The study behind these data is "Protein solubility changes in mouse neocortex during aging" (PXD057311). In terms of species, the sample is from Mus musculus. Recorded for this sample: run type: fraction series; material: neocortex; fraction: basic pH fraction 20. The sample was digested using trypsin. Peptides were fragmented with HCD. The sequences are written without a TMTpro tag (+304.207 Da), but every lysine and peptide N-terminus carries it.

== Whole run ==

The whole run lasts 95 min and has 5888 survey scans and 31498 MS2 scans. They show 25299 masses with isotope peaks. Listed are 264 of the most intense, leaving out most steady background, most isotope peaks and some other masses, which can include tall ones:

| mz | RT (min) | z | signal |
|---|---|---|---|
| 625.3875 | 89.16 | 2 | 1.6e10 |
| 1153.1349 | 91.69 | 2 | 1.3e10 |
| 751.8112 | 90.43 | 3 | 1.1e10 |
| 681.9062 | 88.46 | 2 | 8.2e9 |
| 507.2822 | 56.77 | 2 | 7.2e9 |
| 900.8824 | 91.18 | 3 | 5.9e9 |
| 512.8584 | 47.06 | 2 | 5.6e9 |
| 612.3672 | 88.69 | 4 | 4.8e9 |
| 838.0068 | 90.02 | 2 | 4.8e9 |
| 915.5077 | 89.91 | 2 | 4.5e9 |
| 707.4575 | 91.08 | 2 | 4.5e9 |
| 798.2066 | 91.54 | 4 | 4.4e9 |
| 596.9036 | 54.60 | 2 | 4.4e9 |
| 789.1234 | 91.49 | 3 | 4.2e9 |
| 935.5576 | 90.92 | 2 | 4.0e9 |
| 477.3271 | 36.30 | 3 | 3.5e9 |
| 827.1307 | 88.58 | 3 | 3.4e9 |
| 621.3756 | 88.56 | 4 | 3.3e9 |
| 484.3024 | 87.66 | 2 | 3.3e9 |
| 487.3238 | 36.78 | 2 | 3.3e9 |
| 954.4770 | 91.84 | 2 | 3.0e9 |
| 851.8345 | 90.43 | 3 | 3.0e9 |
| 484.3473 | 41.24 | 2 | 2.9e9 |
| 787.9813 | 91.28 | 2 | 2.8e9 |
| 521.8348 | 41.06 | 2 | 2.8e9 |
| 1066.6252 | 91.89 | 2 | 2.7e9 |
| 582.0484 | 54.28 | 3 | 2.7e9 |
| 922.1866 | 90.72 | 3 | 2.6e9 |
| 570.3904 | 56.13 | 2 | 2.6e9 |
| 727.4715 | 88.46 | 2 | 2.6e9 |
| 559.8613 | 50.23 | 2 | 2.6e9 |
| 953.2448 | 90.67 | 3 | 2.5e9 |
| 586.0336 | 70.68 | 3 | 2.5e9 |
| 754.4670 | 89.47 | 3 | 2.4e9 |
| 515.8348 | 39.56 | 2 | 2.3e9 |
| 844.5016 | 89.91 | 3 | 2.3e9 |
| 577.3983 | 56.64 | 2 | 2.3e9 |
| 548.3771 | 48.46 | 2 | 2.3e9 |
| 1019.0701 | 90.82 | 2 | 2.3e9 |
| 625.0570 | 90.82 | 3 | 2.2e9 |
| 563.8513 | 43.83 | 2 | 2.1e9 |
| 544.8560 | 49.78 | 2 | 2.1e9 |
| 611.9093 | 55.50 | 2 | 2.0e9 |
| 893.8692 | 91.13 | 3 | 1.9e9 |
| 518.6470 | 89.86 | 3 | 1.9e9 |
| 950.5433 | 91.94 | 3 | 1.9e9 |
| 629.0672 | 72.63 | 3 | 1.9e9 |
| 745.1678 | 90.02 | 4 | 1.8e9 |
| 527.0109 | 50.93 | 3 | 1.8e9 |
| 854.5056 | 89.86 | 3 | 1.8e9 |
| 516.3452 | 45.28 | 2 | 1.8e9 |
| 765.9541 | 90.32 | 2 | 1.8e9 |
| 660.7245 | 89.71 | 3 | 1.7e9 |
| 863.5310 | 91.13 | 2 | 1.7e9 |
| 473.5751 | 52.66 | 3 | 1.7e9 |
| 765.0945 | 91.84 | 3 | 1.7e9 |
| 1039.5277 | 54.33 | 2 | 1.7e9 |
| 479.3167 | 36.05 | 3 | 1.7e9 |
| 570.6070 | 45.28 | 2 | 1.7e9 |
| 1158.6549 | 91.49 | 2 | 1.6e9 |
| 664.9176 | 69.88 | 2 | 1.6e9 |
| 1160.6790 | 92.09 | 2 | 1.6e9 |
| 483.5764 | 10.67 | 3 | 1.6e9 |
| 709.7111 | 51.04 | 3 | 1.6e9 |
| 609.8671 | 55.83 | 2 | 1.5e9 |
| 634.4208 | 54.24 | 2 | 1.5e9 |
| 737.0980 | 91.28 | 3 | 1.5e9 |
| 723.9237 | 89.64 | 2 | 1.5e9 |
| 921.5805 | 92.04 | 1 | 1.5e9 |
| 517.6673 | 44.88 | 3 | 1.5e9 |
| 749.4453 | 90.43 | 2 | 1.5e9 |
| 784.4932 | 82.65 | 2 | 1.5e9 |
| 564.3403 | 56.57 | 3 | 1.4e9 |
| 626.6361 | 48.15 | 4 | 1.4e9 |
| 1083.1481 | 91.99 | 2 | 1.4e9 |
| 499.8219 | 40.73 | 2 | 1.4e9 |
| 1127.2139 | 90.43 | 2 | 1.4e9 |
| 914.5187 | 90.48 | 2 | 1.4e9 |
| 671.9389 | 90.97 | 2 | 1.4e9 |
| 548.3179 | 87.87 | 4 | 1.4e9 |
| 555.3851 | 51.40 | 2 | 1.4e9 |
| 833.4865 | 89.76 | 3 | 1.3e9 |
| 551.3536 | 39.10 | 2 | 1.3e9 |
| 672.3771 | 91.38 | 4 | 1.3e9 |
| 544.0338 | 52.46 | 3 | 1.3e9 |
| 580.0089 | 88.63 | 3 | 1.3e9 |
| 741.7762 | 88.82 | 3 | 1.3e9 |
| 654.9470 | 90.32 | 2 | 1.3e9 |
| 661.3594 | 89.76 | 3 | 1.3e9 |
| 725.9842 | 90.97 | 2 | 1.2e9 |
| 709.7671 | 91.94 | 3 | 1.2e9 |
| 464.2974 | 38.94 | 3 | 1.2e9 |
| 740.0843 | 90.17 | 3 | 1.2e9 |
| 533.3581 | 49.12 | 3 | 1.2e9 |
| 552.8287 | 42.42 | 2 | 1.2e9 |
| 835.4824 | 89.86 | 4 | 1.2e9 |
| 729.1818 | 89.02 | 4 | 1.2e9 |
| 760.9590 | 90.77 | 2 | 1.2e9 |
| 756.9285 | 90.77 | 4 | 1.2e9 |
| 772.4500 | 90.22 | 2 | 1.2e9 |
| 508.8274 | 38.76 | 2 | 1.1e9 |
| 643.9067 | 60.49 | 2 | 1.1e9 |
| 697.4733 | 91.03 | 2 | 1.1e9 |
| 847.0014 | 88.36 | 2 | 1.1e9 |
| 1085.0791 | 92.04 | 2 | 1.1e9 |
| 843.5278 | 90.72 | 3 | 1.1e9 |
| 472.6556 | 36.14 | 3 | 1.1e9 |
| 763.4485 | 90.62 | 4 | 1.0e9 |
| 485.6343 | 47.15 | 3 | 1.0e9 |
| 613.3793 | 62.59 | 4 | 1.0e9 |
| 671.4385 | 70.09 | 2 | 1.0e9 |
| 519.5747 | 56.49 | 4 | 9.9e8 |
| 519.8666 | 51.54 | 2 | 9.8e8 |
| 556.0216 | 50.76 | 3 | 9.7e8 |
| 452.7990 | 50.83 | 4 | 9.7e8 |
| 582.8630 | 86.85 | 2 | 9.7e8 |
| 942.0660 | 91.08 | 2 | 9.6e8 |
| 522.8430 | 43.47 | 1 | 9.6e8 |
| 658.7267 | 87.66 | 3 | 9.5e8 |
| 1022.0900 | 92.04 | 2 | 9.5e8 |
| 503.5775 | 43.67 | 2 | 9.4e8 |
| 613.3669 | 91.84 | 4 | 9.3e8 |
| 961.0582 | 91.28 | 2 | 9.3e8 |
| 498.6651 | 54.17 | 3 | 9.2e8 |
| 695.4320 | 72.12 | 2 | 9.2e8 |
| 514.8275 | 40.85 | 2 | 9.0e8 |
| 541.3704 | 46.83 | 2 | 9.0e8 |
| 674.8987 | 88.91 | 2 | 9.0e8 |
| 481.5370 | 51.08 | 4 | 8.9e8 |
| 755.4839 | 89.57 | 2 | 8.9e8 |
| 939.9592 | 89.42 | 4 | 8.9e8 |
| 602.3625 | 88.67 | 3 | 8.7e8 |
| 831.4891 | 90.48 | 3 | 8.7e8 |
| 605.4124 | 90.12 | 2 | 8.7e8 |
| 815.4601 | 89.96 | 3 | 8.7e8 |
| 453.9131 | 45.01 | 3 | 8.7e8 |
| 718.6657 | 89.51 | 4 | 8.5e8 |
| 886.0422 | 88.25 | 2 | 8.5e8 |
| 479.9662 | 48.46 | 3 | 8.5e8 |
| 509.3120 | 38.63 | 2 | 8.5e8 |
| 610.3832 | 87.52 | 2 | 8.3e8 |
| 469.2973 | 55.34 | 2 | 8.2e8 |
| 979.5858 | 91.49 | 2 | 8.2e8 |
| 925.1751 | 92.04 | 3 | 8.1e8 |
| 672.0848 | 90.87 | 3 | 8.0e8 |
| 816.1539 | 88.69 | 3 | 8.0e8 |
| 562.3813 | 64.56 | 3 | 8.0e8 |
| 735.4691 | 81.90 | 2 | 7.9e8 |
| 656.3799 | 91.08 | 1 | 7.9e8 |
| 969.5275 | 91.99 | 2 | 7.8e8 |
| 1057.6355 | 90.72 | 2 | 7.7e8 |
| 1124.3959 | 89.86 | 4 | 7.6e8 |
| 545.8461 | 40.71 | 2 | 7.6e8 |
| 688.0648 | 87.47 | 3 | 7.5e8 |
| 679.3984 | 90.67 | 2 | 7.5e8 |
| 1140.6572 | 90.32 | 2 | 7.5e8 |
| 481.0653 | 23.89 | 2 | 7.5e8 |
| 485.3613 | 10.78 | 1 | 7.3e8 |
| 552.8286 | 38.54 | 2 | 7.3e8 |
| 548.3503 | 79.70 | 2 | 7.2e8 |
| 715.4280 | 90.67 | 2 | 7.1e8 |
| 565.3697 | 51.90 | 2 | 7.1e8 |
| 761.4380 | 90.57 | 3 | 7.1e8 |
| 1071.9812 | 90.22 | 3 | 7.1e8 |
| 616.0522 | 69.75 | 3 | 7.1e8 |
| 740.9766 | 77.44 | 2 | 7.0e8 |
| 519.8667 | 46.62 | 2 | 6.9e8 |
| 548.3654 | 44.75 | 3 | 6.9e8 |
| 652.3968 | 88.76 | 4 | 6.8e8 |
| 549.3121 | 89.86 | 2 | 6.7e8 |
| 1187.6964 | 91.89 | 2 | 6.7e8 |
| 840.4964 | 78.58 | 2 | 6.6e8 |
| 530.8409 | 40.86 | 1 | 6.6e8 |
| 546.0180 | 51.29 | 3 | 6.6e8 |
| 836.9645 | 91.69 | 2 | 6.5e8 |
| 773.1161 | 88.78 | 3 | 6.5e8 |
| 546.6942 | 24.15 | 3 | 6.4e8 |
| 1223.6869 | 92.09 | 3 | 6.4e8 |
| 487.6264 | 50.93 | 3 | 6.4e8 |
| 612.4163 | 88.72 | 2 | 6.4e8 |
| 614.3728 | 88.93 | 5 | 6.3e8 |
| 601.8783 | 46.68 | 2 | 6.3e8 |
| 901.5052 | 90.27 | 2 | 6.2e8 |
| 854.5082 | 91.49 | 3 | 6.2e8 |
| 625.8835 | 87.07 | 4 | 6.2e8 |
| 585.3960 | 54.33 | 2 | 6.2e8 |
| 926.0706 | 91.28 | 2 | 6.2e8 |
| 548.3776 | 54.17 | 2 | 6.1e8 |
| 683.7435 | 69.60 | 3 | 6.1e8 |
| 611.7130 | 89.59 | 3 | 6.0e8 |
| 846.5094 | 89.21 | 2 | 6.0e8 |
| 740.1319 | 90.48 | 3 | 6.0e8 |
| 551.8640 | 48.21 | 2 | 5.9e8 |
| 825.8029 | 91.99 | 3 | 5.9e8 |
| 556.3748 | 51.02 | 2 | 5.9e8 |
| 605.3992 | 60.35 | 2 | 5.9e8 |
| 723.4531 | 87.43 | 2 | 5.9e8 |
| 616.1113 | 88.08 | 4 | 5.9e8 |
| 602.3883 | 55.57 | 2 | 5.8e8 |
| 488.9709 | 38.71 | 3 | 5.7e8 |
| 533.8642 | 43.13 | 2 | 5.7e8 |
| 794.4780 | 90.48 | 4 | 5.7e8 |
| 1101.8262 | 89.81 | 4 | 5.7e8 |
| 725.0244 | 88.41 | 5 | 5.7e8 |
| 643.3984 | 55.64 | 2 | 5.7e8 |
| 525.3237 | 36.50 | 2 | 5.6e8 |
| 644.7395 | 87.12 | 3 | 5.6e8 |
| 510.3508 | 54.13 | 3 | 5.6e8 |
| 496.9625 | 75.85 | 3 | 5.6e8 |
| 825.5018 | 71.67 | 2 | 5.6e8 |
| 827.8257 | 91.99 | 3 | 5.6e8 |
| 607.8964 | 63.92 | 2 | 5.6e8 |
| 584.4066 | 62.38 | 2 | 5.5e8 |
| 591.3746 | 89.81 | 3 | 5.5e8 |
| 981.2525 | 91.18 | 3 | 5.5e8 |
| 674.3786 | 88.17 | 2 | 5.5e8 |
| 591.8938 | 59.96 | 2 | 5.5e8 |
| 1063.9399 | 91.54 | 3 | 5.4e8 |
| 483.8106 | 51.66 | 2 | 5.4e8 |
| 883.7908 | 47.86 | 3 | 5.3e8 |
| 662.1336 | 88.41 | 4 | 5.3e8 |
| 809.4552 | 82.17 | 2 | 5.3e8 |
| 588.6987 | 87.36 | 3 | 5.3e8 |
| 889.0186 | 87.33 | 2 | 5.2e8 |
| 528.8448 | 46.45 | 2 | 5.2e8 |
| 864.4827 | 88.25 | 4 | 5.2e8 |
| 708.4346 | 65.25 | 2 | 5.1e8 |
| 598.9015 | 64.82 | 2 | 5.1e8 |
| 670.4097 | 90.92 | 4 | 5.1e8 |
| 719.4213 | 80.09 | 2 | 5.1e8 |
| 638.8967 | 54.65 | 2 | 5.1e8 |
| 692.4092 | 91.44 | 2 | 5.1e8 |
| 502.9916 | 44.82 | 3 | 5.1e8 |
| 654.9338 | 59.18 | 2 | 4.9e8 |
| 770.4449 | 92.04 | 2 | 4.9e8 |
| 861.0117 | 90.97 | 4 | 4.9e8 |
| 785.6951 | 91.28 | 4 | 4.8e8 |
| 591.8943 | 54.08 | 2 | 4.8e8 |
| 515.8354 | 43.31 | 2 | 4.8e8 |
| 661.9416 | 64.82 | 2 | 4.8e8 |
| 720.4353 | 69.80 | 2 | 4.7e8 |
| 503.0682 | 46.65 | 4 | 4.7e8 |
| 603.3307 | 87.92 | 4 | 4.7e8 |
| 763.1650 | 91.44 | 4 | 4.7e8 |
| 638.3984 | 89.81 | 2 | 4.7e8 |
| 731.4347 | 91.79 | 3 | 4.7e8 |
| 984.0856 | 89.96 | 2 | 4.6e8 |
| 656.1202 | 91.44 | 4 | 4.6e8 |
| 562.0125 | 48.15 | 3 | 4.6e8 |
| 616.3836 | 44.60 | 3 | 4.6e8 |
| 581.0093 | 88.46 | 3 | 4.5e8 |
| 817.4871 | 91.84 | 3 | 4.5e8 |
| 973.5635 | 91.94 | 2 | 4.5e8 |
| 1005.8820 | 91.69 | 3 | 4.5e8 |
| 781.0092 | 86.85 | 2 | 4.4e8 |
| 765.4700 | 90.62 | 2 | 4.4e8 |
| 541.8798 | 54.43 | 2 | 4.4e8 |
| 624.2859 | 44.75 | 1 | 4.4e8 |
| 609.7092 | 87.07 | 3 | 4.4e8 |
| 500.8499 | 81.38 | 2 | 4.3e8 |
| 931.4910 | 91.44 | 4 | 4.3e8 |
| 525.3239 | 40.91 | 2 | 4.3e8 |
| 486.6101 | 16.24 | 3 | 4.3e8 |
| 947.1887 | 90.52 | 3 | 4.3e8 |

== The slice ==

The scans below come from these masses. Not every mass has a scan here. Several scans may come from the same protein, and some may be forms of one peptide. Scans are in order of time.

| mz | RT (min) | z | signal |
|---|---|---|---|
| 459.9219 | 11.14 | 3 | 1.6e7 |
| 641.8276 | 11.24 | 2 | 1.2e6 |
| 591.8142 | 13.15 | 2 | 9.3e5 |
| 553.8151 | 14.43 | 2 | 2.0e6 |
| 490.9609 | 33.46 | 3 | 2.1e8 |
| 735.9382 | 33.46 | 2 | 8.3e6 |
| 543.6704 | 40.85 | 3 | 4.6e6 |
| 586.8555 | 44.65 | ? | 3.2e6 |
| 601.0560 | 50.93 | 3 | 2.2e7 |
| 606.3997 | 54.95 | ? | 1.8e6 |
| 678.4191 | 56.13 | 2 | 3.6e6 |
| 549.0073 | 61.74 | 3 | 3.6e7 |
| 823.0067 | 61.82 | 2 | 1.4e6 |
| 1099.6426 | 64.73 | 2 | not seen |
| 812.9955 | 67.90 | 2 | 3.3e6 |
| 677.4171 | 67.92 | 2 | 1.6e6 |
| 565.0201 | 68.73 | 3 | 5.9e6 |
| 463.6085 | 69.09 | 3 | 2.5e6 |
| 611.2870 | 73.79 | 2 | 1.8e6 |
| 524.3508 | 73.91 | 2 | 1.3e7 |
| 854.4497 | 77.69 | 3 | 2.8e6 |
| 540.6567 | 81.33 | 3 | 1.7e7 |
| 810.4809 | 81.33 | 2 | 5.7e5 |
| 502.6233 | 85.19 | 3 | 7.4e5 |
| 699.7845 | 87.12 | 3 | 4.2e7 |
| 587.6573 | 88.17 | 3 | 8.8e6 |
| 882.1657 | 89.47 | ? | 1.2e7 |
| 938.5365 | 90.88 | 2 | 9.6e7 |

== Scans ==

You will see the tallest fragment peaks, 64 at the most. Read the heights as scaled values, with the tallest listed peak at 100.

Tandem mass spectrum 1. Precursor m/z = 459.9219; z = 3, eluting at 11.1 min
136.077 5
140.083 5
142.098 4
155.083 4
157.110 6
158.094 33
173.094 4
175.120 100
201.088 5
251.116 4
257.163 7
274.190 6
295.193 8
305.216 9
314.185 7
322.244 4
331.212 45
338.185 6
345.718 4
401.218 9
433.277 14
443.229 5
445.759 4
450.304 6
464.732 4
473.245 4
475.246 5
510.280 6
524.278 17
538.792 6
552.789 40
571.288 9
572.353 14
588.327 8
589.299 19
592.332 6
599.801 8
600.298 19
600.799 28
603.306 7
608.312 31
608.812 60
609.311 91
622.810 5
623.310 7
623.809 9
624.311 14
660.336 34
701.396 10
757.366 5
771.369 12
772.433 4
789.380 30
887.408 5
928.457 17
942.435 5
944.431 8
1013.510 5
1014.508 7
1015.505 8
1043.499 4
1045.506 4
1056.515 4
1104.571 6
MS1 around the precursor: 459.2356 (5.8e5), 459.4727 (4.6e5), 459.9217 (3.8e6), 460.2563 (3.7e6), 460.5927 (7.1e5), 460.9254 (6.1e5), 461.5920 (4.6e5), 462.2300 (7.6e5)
Interpretation: QREAEEGVR (firm)
From: Plectin (Plec, Q9QXS1)
Peaks accounted for: 157.110 [y1-H2O], 158.094 [y1-NH3], 173.094 [int(EA-CO)], 175.120 [y1], 201.088 [int(EA)], 257.163 [y2-NH3], 274.190 [y2], 295.193 [b2²⁺], 305.216 [cleaved tag], 314.185 [y3-NH3], 331.212 [y3], 433.277 [b1], 443.229 [y4-NH3], 464.732 [y8-NH3²⁺], 473.245 [y8²⁺], 524.278 [b6²⁺], 552.789 [b7²⁺], 571.288 [y5-H2O], 572.353 [b2-NH3], 589.299 [y5], 660.336 [y6], 701.396 [b3-NH3], 771.369 [y7-H2O], 772.433 [b4-NH3], 789.380 [y7], 928.457 [y8-NH3], 1104.571 [b7]

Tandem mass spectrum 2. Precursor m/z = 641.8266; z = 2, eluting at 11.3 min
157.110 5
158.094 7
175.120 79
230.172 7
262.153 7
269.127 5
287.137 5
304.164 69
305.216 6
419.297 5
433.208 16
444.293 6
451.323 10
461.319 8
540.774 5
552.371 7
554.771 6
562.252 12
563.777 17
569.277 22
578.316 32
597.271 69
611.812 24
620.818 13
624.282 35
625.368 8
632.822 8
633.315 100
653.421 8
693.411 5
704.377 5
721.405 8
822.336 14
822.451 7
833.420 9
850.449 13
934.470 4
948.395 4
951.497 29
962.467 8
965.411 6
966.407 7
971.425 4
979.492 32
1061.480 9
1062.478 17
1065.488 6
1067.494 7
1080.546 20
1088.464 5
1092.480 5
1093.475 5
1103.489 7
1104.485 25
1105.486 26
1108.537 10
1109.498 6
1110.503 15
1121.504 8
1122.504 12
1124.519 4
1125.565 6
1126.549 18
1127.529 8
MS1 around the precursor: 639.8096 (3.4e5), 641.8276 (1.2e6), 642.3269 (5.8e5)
Interpretation: RMEEEER (firm)
From: Plectin (Plec, Q9QXS1)
Peaks accounted for: 157.110 [y1-H2O], 158.094 [y1-NH3], 175.120 [y1], 287.137 [y2-NH3], 304.164 [y2], 305.216 [cleaved tag], 433.208 [y3], 461.319 [b1], 554.771 [b6²⁺], 562.252 [y4], 632.822 [prec-H2O²⁺], 633.315 [prec-NH3²⁺], 693.411 [a3], 704.377 [b3-NH3], 721.405 [b3], 822.336 [y6], 822.451 [a4], 833.420 [b4-NH3], 850.449 [b4], 951.497 [a5], 962.467 [b5-NH3], 979.492 [b5], 1080.546 [a6], 1108.537 [b6]

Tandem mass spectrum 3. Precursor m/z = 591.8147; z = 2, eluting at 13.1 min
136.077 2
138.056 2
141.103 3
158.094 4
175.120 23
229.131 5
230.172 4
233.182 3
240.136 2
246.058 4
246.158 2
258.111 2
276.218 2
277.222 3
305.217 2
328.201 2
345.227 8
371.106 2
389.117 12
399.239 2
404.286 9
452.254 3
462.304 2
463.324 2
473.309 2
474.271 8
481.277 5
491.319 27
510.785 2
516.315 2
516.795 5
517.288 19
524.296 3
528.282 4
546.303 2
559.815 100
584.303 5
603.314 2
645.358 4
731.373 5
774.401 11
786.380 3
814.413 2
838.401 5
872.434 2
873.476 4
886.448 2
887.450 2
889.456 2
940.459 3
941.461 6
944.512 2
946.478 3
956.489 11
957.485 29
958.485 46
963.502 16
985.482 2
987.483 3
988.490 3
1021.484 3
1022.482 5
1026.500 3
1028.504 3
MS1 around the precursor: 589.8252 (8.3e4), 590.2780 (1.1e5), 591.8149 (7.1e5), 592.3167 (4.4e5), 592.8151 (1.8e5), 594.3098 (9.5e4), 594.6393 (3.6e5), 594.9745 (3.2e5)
Interpretation: M(ox)QEEVAR (good)
From: Plectin (Plec, Q9QXS1)
Peaks accounted for: 158.094 [y1-NH3], 175.120 [y1], 229.131 [y2-NH3], 246.158 [y2], 305.217 [cleaved tag], 328.201 [y3-NH3], 345.227 [y3], 452.254 [b1], 474.271 [y4], 516.315 [b2-CH4SO], 559.815 [prec-CH4SO²⁺], 603.314 [y5], 645.358 [b3-CH4SO], 731.373 [y6], 774.401 [b4-CH4SO], 838.401 [b4], 873.476 [b5-CH4SO], 944.512 [b6-CH4SO]

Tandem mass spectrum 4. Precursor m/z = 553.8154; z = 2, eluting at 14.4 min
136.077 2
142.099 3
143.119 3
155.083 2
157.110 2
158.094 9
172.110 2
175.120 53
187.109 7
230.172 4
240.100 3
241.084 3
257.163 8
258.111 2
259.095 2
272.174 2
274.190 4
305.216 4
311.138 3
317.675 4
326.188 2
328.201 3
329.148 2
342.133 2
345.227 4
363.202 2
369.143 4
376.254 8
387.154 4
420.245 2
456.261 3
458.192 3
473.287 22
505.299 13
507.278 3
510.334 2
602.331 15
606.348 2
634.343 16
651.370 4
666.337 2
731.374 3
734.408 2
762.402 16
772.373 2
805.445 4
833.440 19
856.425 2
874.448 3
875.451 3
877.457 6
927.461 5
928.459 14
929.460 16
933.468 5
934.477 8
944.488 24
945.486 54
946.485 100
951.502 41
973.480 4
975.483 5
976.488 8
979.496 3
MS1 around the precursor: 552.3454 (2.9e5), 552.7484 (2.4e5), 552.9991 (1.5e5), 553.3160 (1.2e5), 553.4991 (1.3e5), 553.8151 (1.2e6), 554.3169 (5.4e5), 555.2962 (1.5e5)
Interpretation: AEEQAVR (firm)
From: Plectin (Plec, Q9QXS1)
Peaks accounted for: 157.110 [y1-H2O], 158.094 [y1-NH3], 175.120 [y1], 257.163 [y2-NH3], 274.190 [y2], 305.216 [cleaved tag], 311.138 [int(EQA-H2O)], 328.201 [y3-NH3], 329.148 [int(EQA)], 345.227 [y3], 369.143 [int(EEQ-H2O)], 376.254 [b1], 387.154 [int(EEQ)], 456.261 [y4-NH3], 458.192 [int(EEQA)], 473.287 [y4], 505.299 [b2], 602.331 [y5], 606.348 [a3], 634.343 [b3], 731.374 [y6], 734.408 [a4], 762.402 [b4], 805.445 [a5], 833.440 [b5]

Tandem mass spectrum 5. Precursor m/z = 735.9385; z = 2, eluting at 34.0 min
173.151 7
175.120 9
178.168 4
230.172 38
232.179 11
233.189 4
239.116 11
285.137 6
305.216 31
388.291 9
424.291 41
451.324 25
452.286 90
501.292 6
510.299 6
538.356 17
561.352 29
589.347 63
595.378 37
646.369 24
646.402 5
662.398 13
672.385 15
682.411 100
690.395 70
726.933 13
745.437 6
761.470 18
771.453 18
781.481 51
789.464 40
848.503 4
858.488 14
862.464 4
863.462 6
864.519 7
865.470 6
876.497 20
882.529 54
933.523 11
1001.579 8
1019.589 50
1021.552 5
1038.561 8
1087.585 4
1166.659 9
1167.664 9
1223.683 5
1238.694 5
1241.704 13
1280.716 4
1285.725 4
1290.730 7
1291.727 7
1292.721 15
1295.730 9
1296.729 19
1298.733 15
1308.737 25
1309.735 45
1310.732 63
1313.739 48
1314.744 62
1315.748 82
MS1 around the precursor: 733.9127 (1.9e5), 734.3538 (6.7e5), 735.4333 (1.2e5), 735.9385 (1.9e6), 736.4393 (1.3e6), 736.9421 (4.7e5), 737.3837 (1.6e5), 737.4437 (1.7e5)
Interpretation: FHTVSGSK (firm)
From: Heterogeneous nuclear ribonucleoprotein A/B (Hnrnpab, Q99020)
Peaks accounted for: 239.116 [int(HT)], 305.216 [cleaved tag], 424.291 [a1], 451.324 [y1], 452.286 [b1], 501.292 [y7-H2O²⁺], 510.299 [y7²⁺], 538.356 [y2], 561.352 [a2], 589.347 [b2], 595.378 [y3], 662.398 [a3], 672.385 [b3-H2O], 682.411 [y4], 690.395 [b3], 726.933 [prec-H2O²⁺], 761.470 [a4], 771.453 [b4-H2O], 781.481 [y5], 789.464 [b4], 848.503 [a5], 858.488 [b5-H2O], 864.519 [y6-H2O], 876.497 [b5], 882.529 [y6], 933.523 [b6], 1001.579 [y7-H2O], 1019.589 [y7]

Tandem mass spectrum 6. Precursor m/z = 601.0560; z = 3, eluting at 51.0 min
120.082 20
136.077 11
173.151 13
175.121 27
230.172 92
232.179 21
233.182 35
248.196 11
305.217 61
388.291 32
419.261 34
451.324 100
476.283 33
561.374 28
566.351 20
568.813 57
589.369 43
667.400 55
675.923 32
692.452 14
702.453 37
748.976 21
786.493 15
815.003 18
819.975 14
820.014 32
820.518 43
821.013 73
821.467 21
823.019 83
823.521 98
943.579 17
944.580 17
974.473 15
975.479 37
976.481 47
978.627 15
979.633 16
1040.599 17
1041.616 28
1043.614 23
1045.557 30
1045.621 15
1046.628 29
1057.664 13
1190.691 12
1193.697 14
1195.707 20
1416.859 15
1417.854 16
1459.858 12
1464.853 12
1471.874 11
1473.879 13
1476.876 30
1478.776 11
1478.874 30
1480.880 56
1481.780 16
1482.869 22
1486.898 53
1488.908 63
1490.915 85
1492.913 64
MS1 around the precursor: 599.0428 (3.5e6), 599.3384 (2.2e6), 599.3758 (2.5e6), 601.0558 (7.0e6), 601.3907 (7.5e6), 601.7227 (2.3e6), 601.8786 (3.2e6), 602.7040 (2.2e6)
Interpretation: NGIIKTDK (firm)
From: Protein-L-isoaspartate(D-aspartate) O-methyltransferase (Pcmt1, P23506)
Peaks accounted for: 305.217 [cleaved tag], 419.261 [b1], 451.324 [y1], 476.283 [b2], 561.374 [a3], 566.351 [y2], 589.369 [b3], 667.400 [y3], 675.923 [b7²⁺], 702.453 [b4]

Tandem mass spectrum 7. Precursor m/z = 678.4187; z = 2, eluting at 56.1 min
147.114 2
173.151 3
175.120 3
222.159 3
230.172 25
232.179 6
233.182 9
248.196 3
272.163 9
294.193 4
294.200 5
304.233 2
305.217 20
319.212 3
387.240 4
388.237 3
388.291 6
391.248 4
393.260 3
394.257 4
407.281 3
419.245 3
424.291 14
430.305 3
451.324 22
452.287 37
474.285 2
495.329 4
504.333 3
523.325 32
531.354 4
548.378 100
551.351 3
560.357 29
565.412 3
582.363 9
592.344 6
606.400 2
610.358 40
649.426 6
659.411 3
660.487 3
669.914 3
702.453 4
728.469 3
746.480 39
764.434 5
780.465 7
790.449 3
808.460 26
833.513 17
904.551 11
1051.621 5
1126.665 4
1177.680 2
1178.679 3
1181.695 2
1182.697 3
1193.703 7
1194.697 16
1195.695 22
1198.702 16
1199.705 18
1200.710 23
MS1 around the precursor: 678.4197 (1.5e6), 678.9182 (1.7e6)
Interpretation: FASPTPK (firm)
From: E3 ubiquitin-protein ligase MYCBP2 (Mycbp2, Q7TPH6)
Peaks accounted for: 305.217 [cleaved tag], 424.291 [a1], 451.324 [y1], 452.287 [b1], 495.329 [a2], 523.325 [b2], 531.354 [y2-NH3], 548.378 [y2], 582.363 [a3], 592.344 [b3-H2O], 610.358 [b3], 649.426 [y3], 728.469 [y4-H2O], 746.480 [y4], 780.465 [a5], 790.449 [b5-H2O], 808.460 [b5], 833.513 [y5], 904.551 [y6]

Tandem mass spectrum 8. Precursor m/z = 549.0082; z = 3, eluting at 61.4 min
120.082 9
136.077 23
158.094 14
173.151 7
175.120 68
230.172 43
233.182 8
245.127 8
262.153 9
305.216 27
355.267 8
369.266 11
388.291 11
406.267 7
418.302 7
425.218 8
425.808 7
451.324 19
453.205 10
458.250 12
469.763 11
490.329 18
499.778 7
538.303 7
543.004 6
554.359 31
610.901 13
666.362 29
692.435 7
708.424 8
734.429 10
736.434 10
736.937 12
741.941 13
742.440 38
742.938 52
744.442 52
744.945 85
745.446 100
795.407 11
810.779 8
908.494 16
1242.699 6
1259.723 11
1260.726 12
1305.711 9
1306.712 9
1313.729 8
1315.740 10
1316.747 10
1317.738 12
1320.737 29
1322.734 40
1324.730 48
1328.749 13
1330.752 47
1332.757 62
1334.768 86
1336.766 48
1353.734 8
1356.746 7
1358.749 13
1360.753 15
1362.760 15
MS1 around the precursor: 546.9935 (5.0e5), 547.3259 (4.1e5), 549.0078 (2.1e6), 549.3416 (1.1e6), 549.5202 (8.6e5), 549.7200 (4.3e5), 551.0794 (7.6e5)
Interpretation: KLEQLYSR (firm)
From: DCN1-like protein 2 (Dcun1d2, Q8BZJ7)
Peaks accounted for: 136.077 [immonium Y], 158.094 [y1-NH3], 175.120 [y1], 245.127 [y2-NH3], 262.153 [y2], 305.216 [cleaved tag], 369.266 [b1²⁺], 425.218 [y3], 425.808 [b2²⁺], 490.329 [b3²⁺], 538.303 [y4], 543.004 [prec-H2O³⁺], 554.359 [b4²⁺], 610.901 [b5²⁺], 666.362 [y5], 692.435 [b6²⁺], 795.407 [y6], 908.494 [y7]

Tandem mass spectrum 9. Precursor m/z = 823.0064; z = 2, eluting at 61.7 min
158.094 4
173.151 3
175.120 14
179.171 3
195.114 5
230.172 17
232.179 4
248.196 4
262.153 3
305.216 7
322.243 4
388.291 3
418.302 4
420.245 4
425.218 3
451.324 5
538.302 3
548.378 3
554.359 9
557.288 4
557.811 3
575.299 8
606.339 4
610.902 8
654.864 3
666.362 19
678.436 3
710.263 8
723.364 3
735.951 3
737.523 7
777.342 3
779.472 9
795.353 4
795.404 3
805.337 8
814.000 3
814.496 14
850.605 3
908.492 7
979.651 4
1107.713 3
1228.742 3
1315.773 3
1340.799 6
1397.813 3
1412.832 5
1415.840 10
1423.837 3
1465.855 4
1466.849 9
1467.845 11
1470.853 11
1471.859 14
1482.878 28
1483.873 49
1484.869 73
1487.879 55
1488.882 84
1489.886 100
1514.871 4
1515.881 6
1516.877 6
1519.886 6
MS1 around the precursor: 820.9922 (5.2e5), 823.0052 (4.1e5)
The same neutral mass as scan 8, in a different charge state and at about the same time. Shared peaks include scan 8's b5²⁺, y1, y2, y3, y4, y5, y6 and y7.
Interpretation: KLEQLYSR (firm)
From: DCN1-like protein 2 (Dcun1d2, Q8BZJ7)
Peaks accounted for: 158.094 [y1-NH3], 175.120 [y1], 262.153 [y2], 305.216 [cleaved tag], 425.218 [y3], 538.302 [y4], 554.359 [b4²⁺], 610.902 [b5²⁺], 666.362 [y5], 735.951 [b7²⁺], 737.523 [b1], 795.404 [y6], 814.000 [prec-H2O²⁺], 814.496 [prec-NH3²⁺], 850.605 [b2], 908.492 [y7], 979.651 [b3], 1107.713 [b4]

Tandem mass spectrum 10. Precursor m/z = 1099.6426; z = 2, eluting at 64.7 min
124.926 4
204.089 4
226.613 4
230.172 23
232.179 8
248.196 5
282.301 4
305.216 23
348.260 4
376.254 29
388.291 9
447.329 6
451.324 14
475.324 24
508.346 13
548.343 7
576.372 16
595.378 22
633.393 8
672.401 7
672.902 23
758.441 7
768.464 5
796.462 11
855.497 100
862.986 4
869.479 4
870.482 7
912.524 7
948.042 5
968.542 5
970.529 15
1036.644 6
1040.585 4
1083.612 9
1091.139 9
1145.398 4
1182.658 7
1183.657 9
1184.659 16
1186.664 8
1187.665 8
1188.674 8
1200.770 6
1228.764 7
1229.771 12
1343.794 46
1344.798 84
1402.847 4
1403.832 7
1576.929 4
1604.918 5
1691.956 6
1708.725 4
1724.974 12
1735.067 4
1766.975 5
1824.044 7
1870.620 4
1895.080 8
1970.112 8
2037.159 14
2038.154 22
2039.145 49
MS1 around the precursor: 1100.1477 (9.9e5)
Interpretation: AVTGYKDPYSGK (firm)
From: Plectin (Plec, Q9QXS1)
Peaks accounted for: 305.216 [cleaved tag], 348.260 [a1], 376.254 [b1], 447.329 [a2], 451.324 [y1], 475.324 [b2], 508.346 [y2], 548.343 [int(KD)], 576.372 [b3], 595.378 [y3], 633.393 [b4], 672.401 [b7²⁺], 758.441 [y4], 768.464 [a5], 796.462 [b5], 855.497 [y5], 970.529 [y6], 1091.139 [prec-NH3²⁺], 1200.770 [a6], 1228.764 [b6], 1343.794 [b7], 1604.918 [y9-H2O]

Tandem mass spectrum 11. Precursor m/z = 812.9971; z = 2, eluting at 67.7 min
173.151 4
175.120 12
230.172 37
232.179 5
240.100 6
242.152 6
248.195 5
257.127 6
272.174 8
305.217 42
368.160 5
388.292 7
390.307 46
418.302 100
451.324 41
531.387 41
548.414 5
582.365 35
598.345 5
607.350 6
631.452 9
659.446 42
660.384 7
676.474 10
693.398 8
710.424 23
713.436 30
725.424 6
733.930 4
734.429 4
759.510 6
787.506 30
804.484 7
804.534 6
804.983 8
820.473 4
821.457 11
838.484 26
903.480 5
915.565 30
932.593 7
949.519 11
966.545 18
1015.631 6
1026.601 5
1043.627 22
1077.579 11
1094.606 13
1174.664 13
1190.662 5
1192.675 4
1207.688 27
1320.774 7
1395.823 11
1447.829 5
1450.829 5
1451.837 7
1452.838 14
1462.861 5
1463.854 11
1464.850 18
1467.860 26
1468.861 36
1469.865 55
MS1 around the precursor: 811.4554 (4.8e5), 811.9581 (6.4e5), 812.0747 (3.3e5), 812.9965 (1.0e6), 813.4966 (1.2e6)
Interpretation: ILQQQQMK (firm)
From: Histone lysine acetyltransferase CREBBP (Crebbp, P45481)
Peaks accounted for: 242.152 [int(LQ)], 257.127 [int(QQ)], 305.217 [cleaved tag], 390.307 [a1], 418.302 [b1], 451.324 [y1], 531.387 [b2], 582.365 [y2], 631.452 [a3], 659.446 [b3], 693.398 [y3-NH3], 710.424 [y3], 759.510 [a4], 787.506 [b4], 804.484 [prec-NH3²⁺], 804.983 [prec-NH3²⁺+i], 820.473 [y4-H2O], 821.457 [y4-NH3], 838.484 [y4], 915.565 [b5], 949.519 [y5-NH3], 966.545 [y5], 1015.631 [a6], 1026.601 [b6-NH3], 1043.627 [b6], 1077.579 [y6-NH3], 1094.606 [y6], 1174.664 [b7], 1190.662 [y7-NH3], 1207.688 [y7]

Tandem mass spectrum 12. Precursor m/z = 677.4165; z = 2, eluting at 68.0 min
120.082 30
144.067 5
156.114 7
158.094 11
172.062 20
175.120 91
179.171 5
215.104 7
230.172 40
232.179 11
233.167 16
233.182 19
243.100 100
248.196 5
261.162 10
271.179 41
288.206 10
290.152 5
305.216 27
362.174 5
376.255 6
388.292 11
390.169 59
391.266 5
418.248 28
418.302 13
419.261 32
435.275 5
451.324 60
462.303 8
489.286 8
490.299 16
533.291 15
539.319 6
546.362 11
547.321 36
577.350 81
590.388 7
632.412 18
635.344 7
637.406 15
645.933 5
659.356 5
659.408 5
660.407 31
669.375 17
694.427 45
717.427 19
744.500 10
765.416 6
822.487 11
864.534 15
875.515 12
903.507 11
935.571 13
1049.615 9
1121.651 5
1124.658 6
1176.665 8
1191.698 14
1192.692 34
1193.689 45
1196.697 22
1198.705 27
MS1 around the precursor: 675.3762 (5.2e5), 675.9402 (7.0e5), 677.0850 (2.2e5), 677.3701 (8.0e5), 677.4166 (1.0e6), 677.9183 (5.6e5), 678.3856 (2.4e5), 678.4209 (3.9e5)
Interpretation: NAGIGWK (firm)
From: Forkhead box protein J2 (Foxj2, Q9ES18)
Peaks accounted for: 305.216 [cleaved tag], 391.266 [a1], 419.261 [b1], 451.324 [y1], 462.303 [a2], 490.299 [b2], 547.321 [b3], 632.412 [a4], 637.406 [y2], 660.407 [b4], 694.427 [y3], 717.427 [b5], 864.534 [y5], 875.515 [a6], 903.507 [b6], 935.571 [y6]

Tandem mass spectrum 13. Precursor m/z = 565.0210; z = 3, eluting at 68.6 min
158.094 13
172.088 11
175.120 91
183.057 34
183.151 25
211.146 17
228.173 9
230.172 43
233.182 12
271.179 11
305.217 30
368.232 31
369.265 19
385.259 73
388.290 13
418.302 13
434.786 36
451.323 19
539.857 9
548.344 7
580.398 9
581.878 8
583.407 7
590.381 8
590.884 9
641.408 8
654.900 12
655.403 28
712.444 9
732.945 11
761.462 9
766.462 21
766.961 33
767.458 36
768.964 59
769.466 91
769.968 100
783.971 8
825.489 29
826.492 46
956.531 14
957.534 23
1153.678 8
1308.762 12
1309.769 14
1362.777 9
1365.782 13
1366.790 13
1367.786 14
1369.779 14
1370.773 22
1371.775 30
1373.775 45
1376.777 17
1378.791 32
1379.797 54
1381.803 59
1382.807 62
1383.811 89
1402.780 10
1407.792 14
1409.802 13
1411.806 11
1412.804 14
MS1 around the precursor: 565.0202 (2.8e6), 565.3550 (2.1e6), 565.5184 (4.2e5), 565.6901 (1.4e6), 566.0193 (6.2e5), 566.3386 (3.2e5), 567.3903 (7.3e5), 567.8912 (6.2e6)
Interpretation: KMPLTEPLR (firm)
From: E3 ubiquitin-protein ligase MYCBP2 (Mycbp2, Q7TPH6)
Peaks accounted for: 158.094 [y1-NH3], 175.120 [y1], 271.179 [y2-NH3], 305.217 [cleaved tag], 368.232 [y3-NH3], 369.265 [b1²⁺], 385.259 [y3], 434.786 [b2²⁺], 539.857 [b4²⁺], 590.381 [b5²⁺], 590.884 [b5²⁺+i], 654.900 [b6²⁺], 825.489 [y7], 956.531 [y8]

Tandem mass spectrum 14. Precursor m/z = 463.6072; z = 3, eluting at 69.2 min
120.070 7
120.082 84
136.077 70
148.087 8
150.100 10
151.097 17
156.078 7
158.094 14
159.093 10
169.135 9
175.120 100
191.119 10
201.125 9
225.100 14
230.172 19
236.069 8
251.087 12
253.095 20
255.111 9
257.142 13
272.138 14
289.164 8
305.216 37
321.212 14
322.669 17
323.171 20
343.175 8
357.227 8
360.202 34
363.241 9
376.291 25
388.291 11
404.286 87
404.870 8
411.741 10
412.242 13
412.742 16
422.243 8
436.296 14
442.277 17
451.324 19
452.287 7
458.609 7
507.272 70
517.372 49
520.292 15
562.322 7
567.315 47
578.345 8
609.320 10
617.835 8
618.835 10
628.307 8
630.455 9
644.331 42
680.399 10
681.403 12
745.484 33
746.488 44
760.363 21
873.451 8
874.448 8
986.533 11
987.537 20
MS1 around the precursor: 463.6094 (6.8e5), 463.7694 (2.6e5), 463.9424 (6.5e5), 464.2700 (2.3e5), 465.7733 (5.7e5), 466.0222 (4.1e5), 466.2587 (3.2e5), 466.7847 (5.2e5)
Interpretation: VLLDHFANR (firm)
From: Neurogenic locus notch homolog protein 1 (Notch1, Q01705)
Peaks accounted for: 120.082 [immonium F], 158.094 [y1-NH3], 175.120 [y1], 225.100 [int(DH-CO)], 253.095 [int(DH)], 272.138 [y2-NH3], 289.164 [y2], 305.216 [cleaved tag], 322.669 [y5²⁺], 343.175 [y3-NH3], 360.202 [y3], 376.291 [a1], 404.286 [b1], 507.272 [y4], 517.372 [b2], 630.455 [b3], 644.331 [y5], 745.484 [b4]

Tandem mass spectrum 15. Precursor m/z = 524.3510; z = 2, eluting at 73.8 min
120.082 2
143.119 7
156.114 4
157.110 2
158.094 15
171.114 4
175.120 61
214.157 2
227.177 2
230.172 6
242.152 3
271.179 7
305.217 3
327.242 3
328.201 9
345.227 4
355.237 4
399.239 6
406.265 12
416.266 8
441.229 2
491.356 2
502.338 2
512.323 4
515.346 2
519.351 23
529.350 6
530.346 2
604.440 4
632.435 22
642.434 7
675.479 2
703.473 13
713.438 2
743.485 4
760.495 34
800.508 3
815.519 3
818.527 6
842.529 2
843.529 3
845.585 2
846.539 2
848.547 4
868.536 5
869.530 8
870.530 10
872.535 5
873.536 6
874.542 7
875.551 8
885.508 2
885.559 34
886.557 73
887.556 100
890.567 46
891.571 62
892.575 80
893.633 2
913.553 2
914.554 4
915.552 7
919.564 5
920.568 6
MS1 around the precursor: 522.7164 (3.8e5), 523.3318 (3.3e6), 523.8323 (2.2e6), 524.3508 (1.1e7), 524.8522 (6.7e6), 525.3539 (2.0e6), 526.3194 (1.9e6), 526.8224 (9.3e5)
Interpretation: TLLAGIR (firm)
From: Huntingtin-interacting protein 1 (Hip1, Q8VD75)
Peaks accounted for: 157.110 [y1-H2O], 158.094 [y1-NH3], 175.120 [y1], 242.152 [int(LAG)], 271.179 [y2-NH3], 305.217 [cleaved tag], 328.201 [y3-NH3], 345.227 [y3], 355.237 [int(LLAG)], 399.239 [y4-NH3], 406.265 [b1], 416.266 [y4], 491.356 [a2], 512.323 [y5-NH3], 515.346 [prec-H2O²⁺], 519.351 [b2], 529.350 [y5], 604.440 [a3], 632.435 [b3], 642.434 [y6], 675.479 [a4], 703.473 [b4], 760.495 [b5]

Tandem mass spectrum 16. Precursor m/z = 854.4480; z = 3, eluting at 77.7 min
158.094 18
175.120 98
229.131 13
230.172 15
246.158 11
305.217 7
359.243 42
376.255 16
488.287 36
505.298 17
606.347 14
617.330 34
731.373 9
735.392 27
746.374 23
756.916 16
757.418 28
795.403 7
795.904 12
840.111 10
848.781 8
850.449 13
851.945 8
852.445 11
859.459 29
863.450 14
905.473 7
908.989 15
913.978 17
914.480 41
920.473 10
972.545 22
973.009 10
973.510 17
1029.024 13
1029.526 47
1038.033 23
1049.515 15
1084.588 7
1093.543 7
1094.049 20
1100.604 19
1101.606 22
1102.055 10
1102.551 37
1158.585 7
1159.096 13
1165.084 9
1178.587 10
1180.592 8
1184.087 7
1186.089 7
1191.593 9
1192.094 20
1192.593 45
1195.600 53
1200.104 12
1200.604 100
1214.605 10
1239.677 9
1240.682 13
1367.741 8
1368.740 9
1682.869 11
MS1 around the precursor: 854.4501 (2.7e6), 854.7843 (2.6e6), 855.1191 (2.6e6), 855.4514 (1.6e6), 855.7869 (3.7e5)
Interpretation: AETEQGEQQRQLLEEELAR (firm)
From: Plectin (Plec, Q9QXS1)
Peaks accounted for: 158.094 [y1-NH3], 175.120 [y1], 229.131 [y2-NH3], 246.158 [y2], 305.217 [cleaved tag], 359.243 [y3], 376.255 [b1], 488.287 [y4], 505.298 [b2], 606.347 [b3], 617.330 [y5], 731.373 [b10²⁺], 735.392 [b4], 746.374 [y6], 756.916 [y12²⁺], 757.418 [y12²⁺+i], 795.403 [b11²⁺], 795.904 [b11²⁺+i], 848.781 [prec-NH3³⁺], 851.945 [b12²⁺], 852.445 [b12²⁺+i], 859.459 [y7], 863.450 [b5], 905.473 [y15-NH3²⁺], 913.978 [y15²⁺], 920.473 [b6], 972.545 [y8], 973.009 [b14²⁺], 973.510 [b14²⁺+i], 1029.024 [y17²⁺], 1049.515 [b7], 1093.543 [y18²⁺], 1100.604 [y9], 1101.606 [y9+i], 1102.055 [b16²⁺], 1158.585 [b17²⁺], 1159.096 [b17²⁺+i], 1239.677 [y10-NH3], 1240.682 [y10-NH3+i], 1367.741 [y11-NH3], 1368.740 [y11-NH3+i]

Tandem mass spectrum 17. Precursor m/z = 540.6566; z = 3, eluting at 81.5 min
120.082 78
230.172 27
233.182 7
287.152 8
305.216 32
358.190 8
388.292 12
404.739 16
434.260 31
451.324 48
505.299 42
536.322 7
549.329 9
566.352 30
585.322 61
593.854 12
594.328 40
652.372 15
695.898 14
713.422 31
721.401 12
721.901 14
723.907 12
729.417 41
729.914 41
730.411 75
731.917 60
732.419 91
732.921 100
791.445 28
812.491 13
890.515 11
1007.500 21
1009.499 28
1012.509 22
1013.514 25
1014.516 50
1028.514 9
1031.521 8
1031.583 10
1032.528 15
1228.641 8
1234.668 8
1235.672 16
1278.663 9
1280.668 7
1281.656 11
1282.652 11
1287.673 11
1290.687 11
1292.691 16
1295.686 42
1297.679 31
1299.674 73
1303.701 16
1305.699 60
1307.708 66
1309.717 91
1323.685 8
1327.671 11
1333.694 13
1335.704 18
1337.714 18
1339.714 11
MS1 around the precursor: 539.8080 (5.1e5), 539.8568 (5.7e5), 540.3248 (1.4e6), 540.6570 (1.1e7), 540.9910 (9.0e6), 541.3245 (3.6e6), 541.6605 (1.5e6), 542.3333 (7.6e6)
Interpretation: EAFRVFDK (firm)
From: Calmodulin-1 (Calm1, P0DP26) (or a close relative)
Peaks accounted for: 120.082 [immonium F], 305.216 [cleaved tag], 404.739 [b4²⁺], 434.260 [b1], 451.324 [y1], 505.299 [b2], 549.329 [y2-NH3], 566.352 [y2], 585.322 [b7²⁺], 593.854 [y7²⁺], 652.372 [b3], 713.422 [y3], 791.445 [b4-NH3], 812.491 [y4], 890.515 [b5-NH3]

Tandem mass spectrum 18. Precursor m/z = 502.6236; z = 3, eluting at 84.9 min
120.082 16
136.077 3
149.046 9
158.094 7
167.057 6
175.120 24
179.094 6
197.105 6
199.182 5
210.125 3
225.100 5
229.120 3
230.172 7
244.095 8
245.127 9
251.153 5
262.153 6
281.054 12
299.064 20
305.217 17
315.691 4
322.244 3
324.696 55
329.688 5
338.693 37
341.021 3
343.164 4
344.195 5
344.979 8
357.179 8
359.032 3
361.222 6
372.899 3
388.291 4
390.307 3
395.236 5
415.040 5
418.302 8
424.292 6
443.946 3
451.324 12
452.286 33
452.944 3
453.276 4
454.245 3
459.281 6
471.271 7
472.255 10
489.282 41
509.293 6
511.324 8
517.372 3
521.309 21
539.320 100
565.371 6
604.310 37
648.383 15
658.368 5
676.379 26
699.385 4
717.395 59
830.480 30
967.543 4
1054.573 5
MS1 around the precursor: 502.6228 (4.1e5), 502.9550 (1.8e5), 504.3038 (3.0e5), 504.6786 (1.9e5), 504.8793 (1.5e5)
Interpretation: FSHLLDQVSR (firm)
From: Mitochondrial tRNA methylthiotransferase CDK5RAP1 (Cdk5rap1, Q8BTW8)
Peaks accounted for: 120.082 [immonium F], 158.094 [y1-NH3], 175.120 [y1], 197.105 [int(SH-CO)], 225.100 [int(SH)], 229.120 [int(LD)], 244.095 [int(DQ)], 245.127 [y2-NH3], 251.153 [int(HL)], 262.153 [y2], 305.217 [cleaved tag], 329.688 [b3-H2O²⁺], 338.693 [b3²⁺], 343.164 [int(DQV)], 344.195 [y3-NH3], 357.179 [int(LDQ)], 361.222 [y3], 395.236 [b4²⁺], 424.292 [a1], 452.286 [b1], 471.271 [y4-H2O], 472.255 [y4-NH3], 489.282 [y4], 509.293 [b6²⁺], 511.324 [a2], 521.309 [b2-H2O], 539.320 [b2], 604.310 [y5], 648.383 [a3], 658.368 [b3-H2O], 676.379 [b3], 699.385 [y6-H2O], 717.395 [y6], 830.480 [y7], 967.543 [y8], 1054.573 [y9]

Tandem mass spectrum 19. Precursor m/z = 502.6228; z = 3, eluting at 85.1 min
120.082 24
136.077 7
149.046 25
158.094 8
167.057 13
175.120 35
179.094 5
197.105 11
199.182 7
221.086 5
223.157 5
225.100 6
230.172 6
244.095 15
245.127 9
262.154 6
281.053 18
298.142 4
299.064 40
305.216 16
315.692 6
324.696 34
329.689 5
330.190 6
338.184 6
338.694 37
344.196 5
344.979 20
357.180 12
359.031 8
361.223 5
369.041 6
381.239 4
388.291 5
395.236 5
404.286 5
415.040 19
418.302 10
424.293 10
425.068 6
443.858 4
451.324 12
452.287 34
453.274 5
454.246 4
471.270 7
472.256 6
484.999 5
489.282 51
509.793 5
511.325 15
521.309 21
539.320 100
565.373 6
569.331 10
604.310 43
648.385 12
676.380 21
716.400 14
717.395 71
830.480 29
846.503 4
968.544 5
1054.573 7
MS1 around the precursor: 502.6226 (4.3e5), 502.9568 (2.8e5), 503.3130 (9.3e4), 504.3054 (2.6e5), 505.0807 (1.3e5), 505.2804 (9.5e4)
Same precursor as scan 18 and at about the same time. The peaks in common include scan 18's y1, y2, y3, y4, y5, y6, y7 and y9.
Interpretation: FSHLLDQVSR (firm)
From: Mitochondrial tRNA methylthiotransferase CDK5RAP1 (Cdk5rap1, Q8BTW8)
Peaks accounted for: 120.082 [immonium F], 158.094 [y1-NH3], 175.120 [y1], 197.105 [int(SH-CO)], 225.100 [int(SH)], 244.095 [int(DQ)], 245.127 [y2-NH3], 262.154 [y2], 305.216 [cleaved tag], 329.689 [b3-H2O²⁺], 338.184 [int(SHL)], 338.694 [b3²⁺], 344.196 [y3-NH3], 357.180 [int(LDQ)], 361.223 [y3], 395.236 [b4²⁺], 424.293 [a1], 452.287 [b1], 471.270 [y4-H2O], 472.256 [y4-NH3], 489.282 [y4], 511.325 [a2], 521.309 [b2-H2O], 539.320 [b2], 604.310 [y5], 648.385 [a3], 676.380 [b3], 717.395 [y6], 830.480 [y7], 1054.573 [y9]

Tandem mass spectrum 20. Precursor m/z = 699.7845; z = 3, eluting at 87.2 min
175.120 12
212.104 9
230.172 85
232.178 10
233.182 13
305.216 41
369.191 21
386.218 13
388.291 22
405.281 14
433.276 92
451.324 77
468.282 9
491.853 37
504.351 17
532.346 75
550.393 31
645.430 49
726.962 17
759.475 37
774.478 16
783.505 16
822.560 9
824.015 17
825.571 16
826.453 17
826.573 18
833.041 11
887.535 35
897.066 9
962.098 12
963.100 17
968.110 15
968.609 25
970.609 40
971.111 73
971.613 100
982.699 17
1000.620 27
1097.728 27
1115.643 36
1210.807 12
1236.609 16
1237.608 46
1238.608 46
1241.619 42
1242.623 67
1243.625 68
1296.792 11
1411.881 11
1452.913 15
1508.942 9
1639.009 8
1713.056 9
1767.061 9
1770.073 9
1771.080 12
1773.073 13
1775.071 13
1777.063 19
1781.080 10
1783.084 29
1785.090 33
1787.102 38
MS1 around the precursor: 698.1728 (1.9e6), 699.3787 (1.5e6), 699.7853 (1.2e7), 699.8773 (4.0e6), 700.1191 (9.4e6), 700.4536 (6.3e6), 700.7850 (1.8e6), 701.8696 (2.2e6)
Interpretation: QVLNQIDKVK (firm)
From: Alpha-2-HS-glycoprotein (Ahsg, P29699)
Peaks accounted for: 305.216 [cleaved tag], 405.281 [a1], 433.276 [b1], 451.324 [y1], 491.853 [y3²⁺], 504.351 [a2], 532.346 [b2], 550.393 [y2], 645.430 [b3], 726.962 [y7²⁺], 759.475 [b4], 774.478 [b8²⁺], 783.505 [y8²⁺], 824.015 [b9²⁺], 833.041 [y9²⁺], 887.535 [b5], 982.699 [y3], 1000.620 [b6], 1097.728 [y4], 1115.643 [b7], 1210.807 [y5], 1452.913 [y7]

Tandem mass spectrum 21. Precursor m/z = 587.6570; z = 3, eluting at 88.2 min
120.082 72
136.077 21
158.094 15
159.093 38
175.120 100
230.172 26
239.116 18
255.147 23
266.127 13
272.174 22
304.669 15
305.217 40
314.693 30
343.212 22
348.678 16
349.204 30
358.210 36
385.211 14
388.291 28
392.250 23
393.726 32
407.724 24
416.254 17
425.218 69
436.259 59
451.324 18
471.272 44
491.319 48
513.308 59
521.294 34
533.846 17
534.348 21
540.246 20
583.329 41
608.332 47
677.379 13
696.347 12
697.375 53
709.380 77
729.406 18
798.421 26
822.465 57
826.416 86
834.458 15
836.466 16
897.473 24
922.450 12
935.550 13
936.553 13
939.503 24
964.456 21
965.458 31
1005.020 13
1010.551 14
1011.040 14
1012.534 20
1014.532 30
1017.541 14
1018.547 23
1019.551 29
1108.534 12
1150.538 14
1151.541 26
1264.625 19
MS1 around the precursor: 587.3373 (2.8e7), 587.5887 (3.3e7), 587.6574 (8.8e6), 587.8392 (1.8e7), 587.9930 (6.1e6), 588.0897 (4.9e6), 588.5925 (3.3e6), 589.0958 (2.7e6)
Interpretation: MFNELLTHQAPR (firm)
From: Hematopoietic prostaglandin D synthase (Hpgds, Q9JHF7)
Peaks accounted for: 120.082 [immonium F], 158.094 [y1-NH3], 175.120 [y1], 239.116 [int(TH)], 255.147 [y2-NH3], 266.127 [int(HQ)], 272.174 [y2], 304.669 [y5²⁺], 305.217 [cleaved tag], 343.212 [y3], 436.259 [b1], 471.272 [y4], 583.329 [b2], 608.332 [y5], 697.375 [b3], 709.380 [y6], 798.421 [a4], 822.465 [y7], 826.416 [b4], 935.550 [y8], 936.553 [y8+i], 939.503 [b5]

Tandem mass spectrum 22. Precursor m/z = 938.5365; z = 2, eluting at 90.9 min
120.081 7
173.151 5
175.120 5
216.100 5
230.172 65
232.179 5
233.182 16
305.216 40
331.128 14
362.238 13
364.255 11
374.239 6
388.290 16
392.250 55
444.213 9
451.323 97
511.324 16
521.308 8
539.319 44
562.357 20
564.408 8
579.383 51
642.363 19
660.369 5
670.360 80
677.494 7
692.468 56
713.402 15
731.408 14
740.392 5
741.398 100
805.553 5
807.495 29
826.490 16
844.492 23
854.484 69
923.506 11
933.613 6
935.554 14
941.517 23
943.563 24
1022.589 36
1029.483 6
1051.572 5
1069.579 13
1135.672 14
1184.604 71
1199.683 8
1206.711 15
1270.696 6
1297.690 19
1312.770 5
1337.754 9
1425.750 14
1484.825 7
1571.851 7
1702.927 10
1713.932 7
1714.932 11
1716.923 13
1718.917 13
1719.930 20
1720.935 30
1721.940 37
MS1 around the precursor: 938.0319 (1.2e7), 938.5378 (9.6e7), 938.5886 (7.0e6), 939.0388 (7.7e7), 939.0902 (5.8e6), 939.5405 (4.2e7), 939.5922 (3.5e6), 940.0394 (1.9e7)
Interpretation: SFMALSQDIQK (firm)
From: Caprin-1 (Caprin1, Q60865)
Peaks accounted for: 120.081 [immonium F], 216.100 [int(SQ)], 305.216 [cleaved tag], 331.128 [int(SQD)], 364.255 [a1], 392.250 [b1], 444.213 [int(LSQD)], 451.323 [y1], 511.324 [a2], 521.308 [b2-H2O], 539.319 [b2], 562.357 [y2-NH3], 579.383 [y2], 642.363 [a3], 660.369 [y9-H2O²⁺], 670.360 [b3], 692.468 [y3], 713.402 [a4], 741.398 [b4], 807.495 [y4], 826.490 [a5], 854.484 [b5], 923.506 [b6-H2O], 935.554 [y5], 941.517 [b6], 1022.589 [y6], 1051.572 [b7-H2O], 1069.579 [b7], 1135.672 [y7], 1184.604 [b8], 1206.711 [y8], 1297.690 [b9], 1337.754 [y9], 1425.750 [b10], 1484.825 [y10]

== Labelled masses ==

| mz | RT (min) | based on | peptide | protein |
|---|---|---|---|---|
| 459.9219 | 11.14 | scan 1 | QREAEEGVR | Plec |
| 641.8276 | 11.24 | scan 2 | RMEEEER | Plec |
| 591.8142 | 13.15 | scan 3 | M(ox)QEEVAR | Plec |
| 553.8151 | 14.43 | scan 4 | AEEQAVR | Plec |
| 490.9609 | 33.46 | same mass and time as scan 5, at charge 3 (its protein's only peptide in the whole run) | FHTVSGSK | Hnrnpab (rests on one peptide) |
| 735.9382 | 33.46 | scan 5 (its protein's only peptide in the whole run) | FHTVSGSK | Hnrnpab (rests on one peptide) |
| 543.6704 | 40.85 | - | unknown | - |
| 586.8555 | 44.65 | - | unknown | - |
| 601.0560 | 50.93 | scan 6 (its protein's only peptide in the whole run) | NGIIKTDK | Pcmt1 (rests on one peptide) |
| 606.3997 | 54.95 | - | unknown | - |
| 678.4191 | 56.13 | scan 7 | FASPTPK | Mycbp2 |
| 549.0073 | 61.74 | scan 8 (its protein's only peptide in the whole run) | KLEQLYSR | Dcun1d2 (rests on one peptide) |
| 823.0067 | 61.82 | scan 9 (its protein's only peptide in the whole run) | KLEQLYSR | Dcun1d2 (rests on one peptide) |
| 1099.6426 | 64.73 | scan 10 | AVTGYKDPYSGK | Plec |
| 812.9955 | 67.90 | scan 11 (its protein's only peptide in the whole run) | ILQQQQMK | Crebbp (rests on one peptide) |
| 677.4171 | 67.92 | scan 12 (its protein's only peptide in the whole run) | NAGIGWK | Foxj2 (rests on one peptide) |
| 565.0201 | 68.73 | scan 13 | KMPLTEPLR | Mycbp2 |
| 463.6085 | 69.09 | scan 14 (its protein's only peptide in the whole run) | VLLDHFANR | Notch1 (rests on one peptide) |
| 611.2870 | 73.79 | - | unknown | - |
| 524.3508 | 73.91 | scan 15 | TLLAGIR | Hip1 |
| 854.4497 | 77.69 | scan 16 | AETEQGEQQRQLLEEELAR | Plec |
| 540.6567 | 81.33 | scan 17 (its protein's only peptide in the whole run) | EAFRVFDK | Calm1 (or a close relative) (rests on one peptide) |
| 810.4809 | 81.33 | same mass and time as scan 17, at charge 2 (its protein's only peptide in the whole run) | EAFRVFDK | Calm1 (or a close relative) (rests on one peptide) |
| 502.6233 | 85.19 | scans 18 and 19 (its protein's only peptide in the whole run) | FSHLLDQVSR | Cdk5rap1 (rests on one peptide) |
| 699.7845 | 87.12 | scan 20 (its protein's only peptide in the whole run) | QVLNQIDKVK | Ahsg (rests on one peptide) |
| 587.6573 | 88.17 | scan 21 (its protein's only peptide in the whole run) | MFNELLTHQAPR | Hpgds (rests on one peptide) |
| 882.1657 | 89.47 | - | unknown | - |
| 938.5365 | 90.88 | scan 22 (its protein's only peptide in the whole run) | SFMALSQDIQK | Caprin1 (rests on one peptide) |

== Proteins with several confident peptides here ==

- Scans 1, 2, 3, 4, 10 and 16: 6 peptides of Plectin (Plec, Q9QXS1). These scans cover residues 1488-1494, 1542-1548, 1824-1830, 1865-1883, 2704-2712 and 4154-4165 of its 4691 residues.
- Scans 7 and 13: 2 peptides of E3 ubiquitin-protein ligase MYCBP2 (Mycbp2, Q7TPH6). These scans cover residues 2384-2390 and 2957-2965 of its 4749 residues.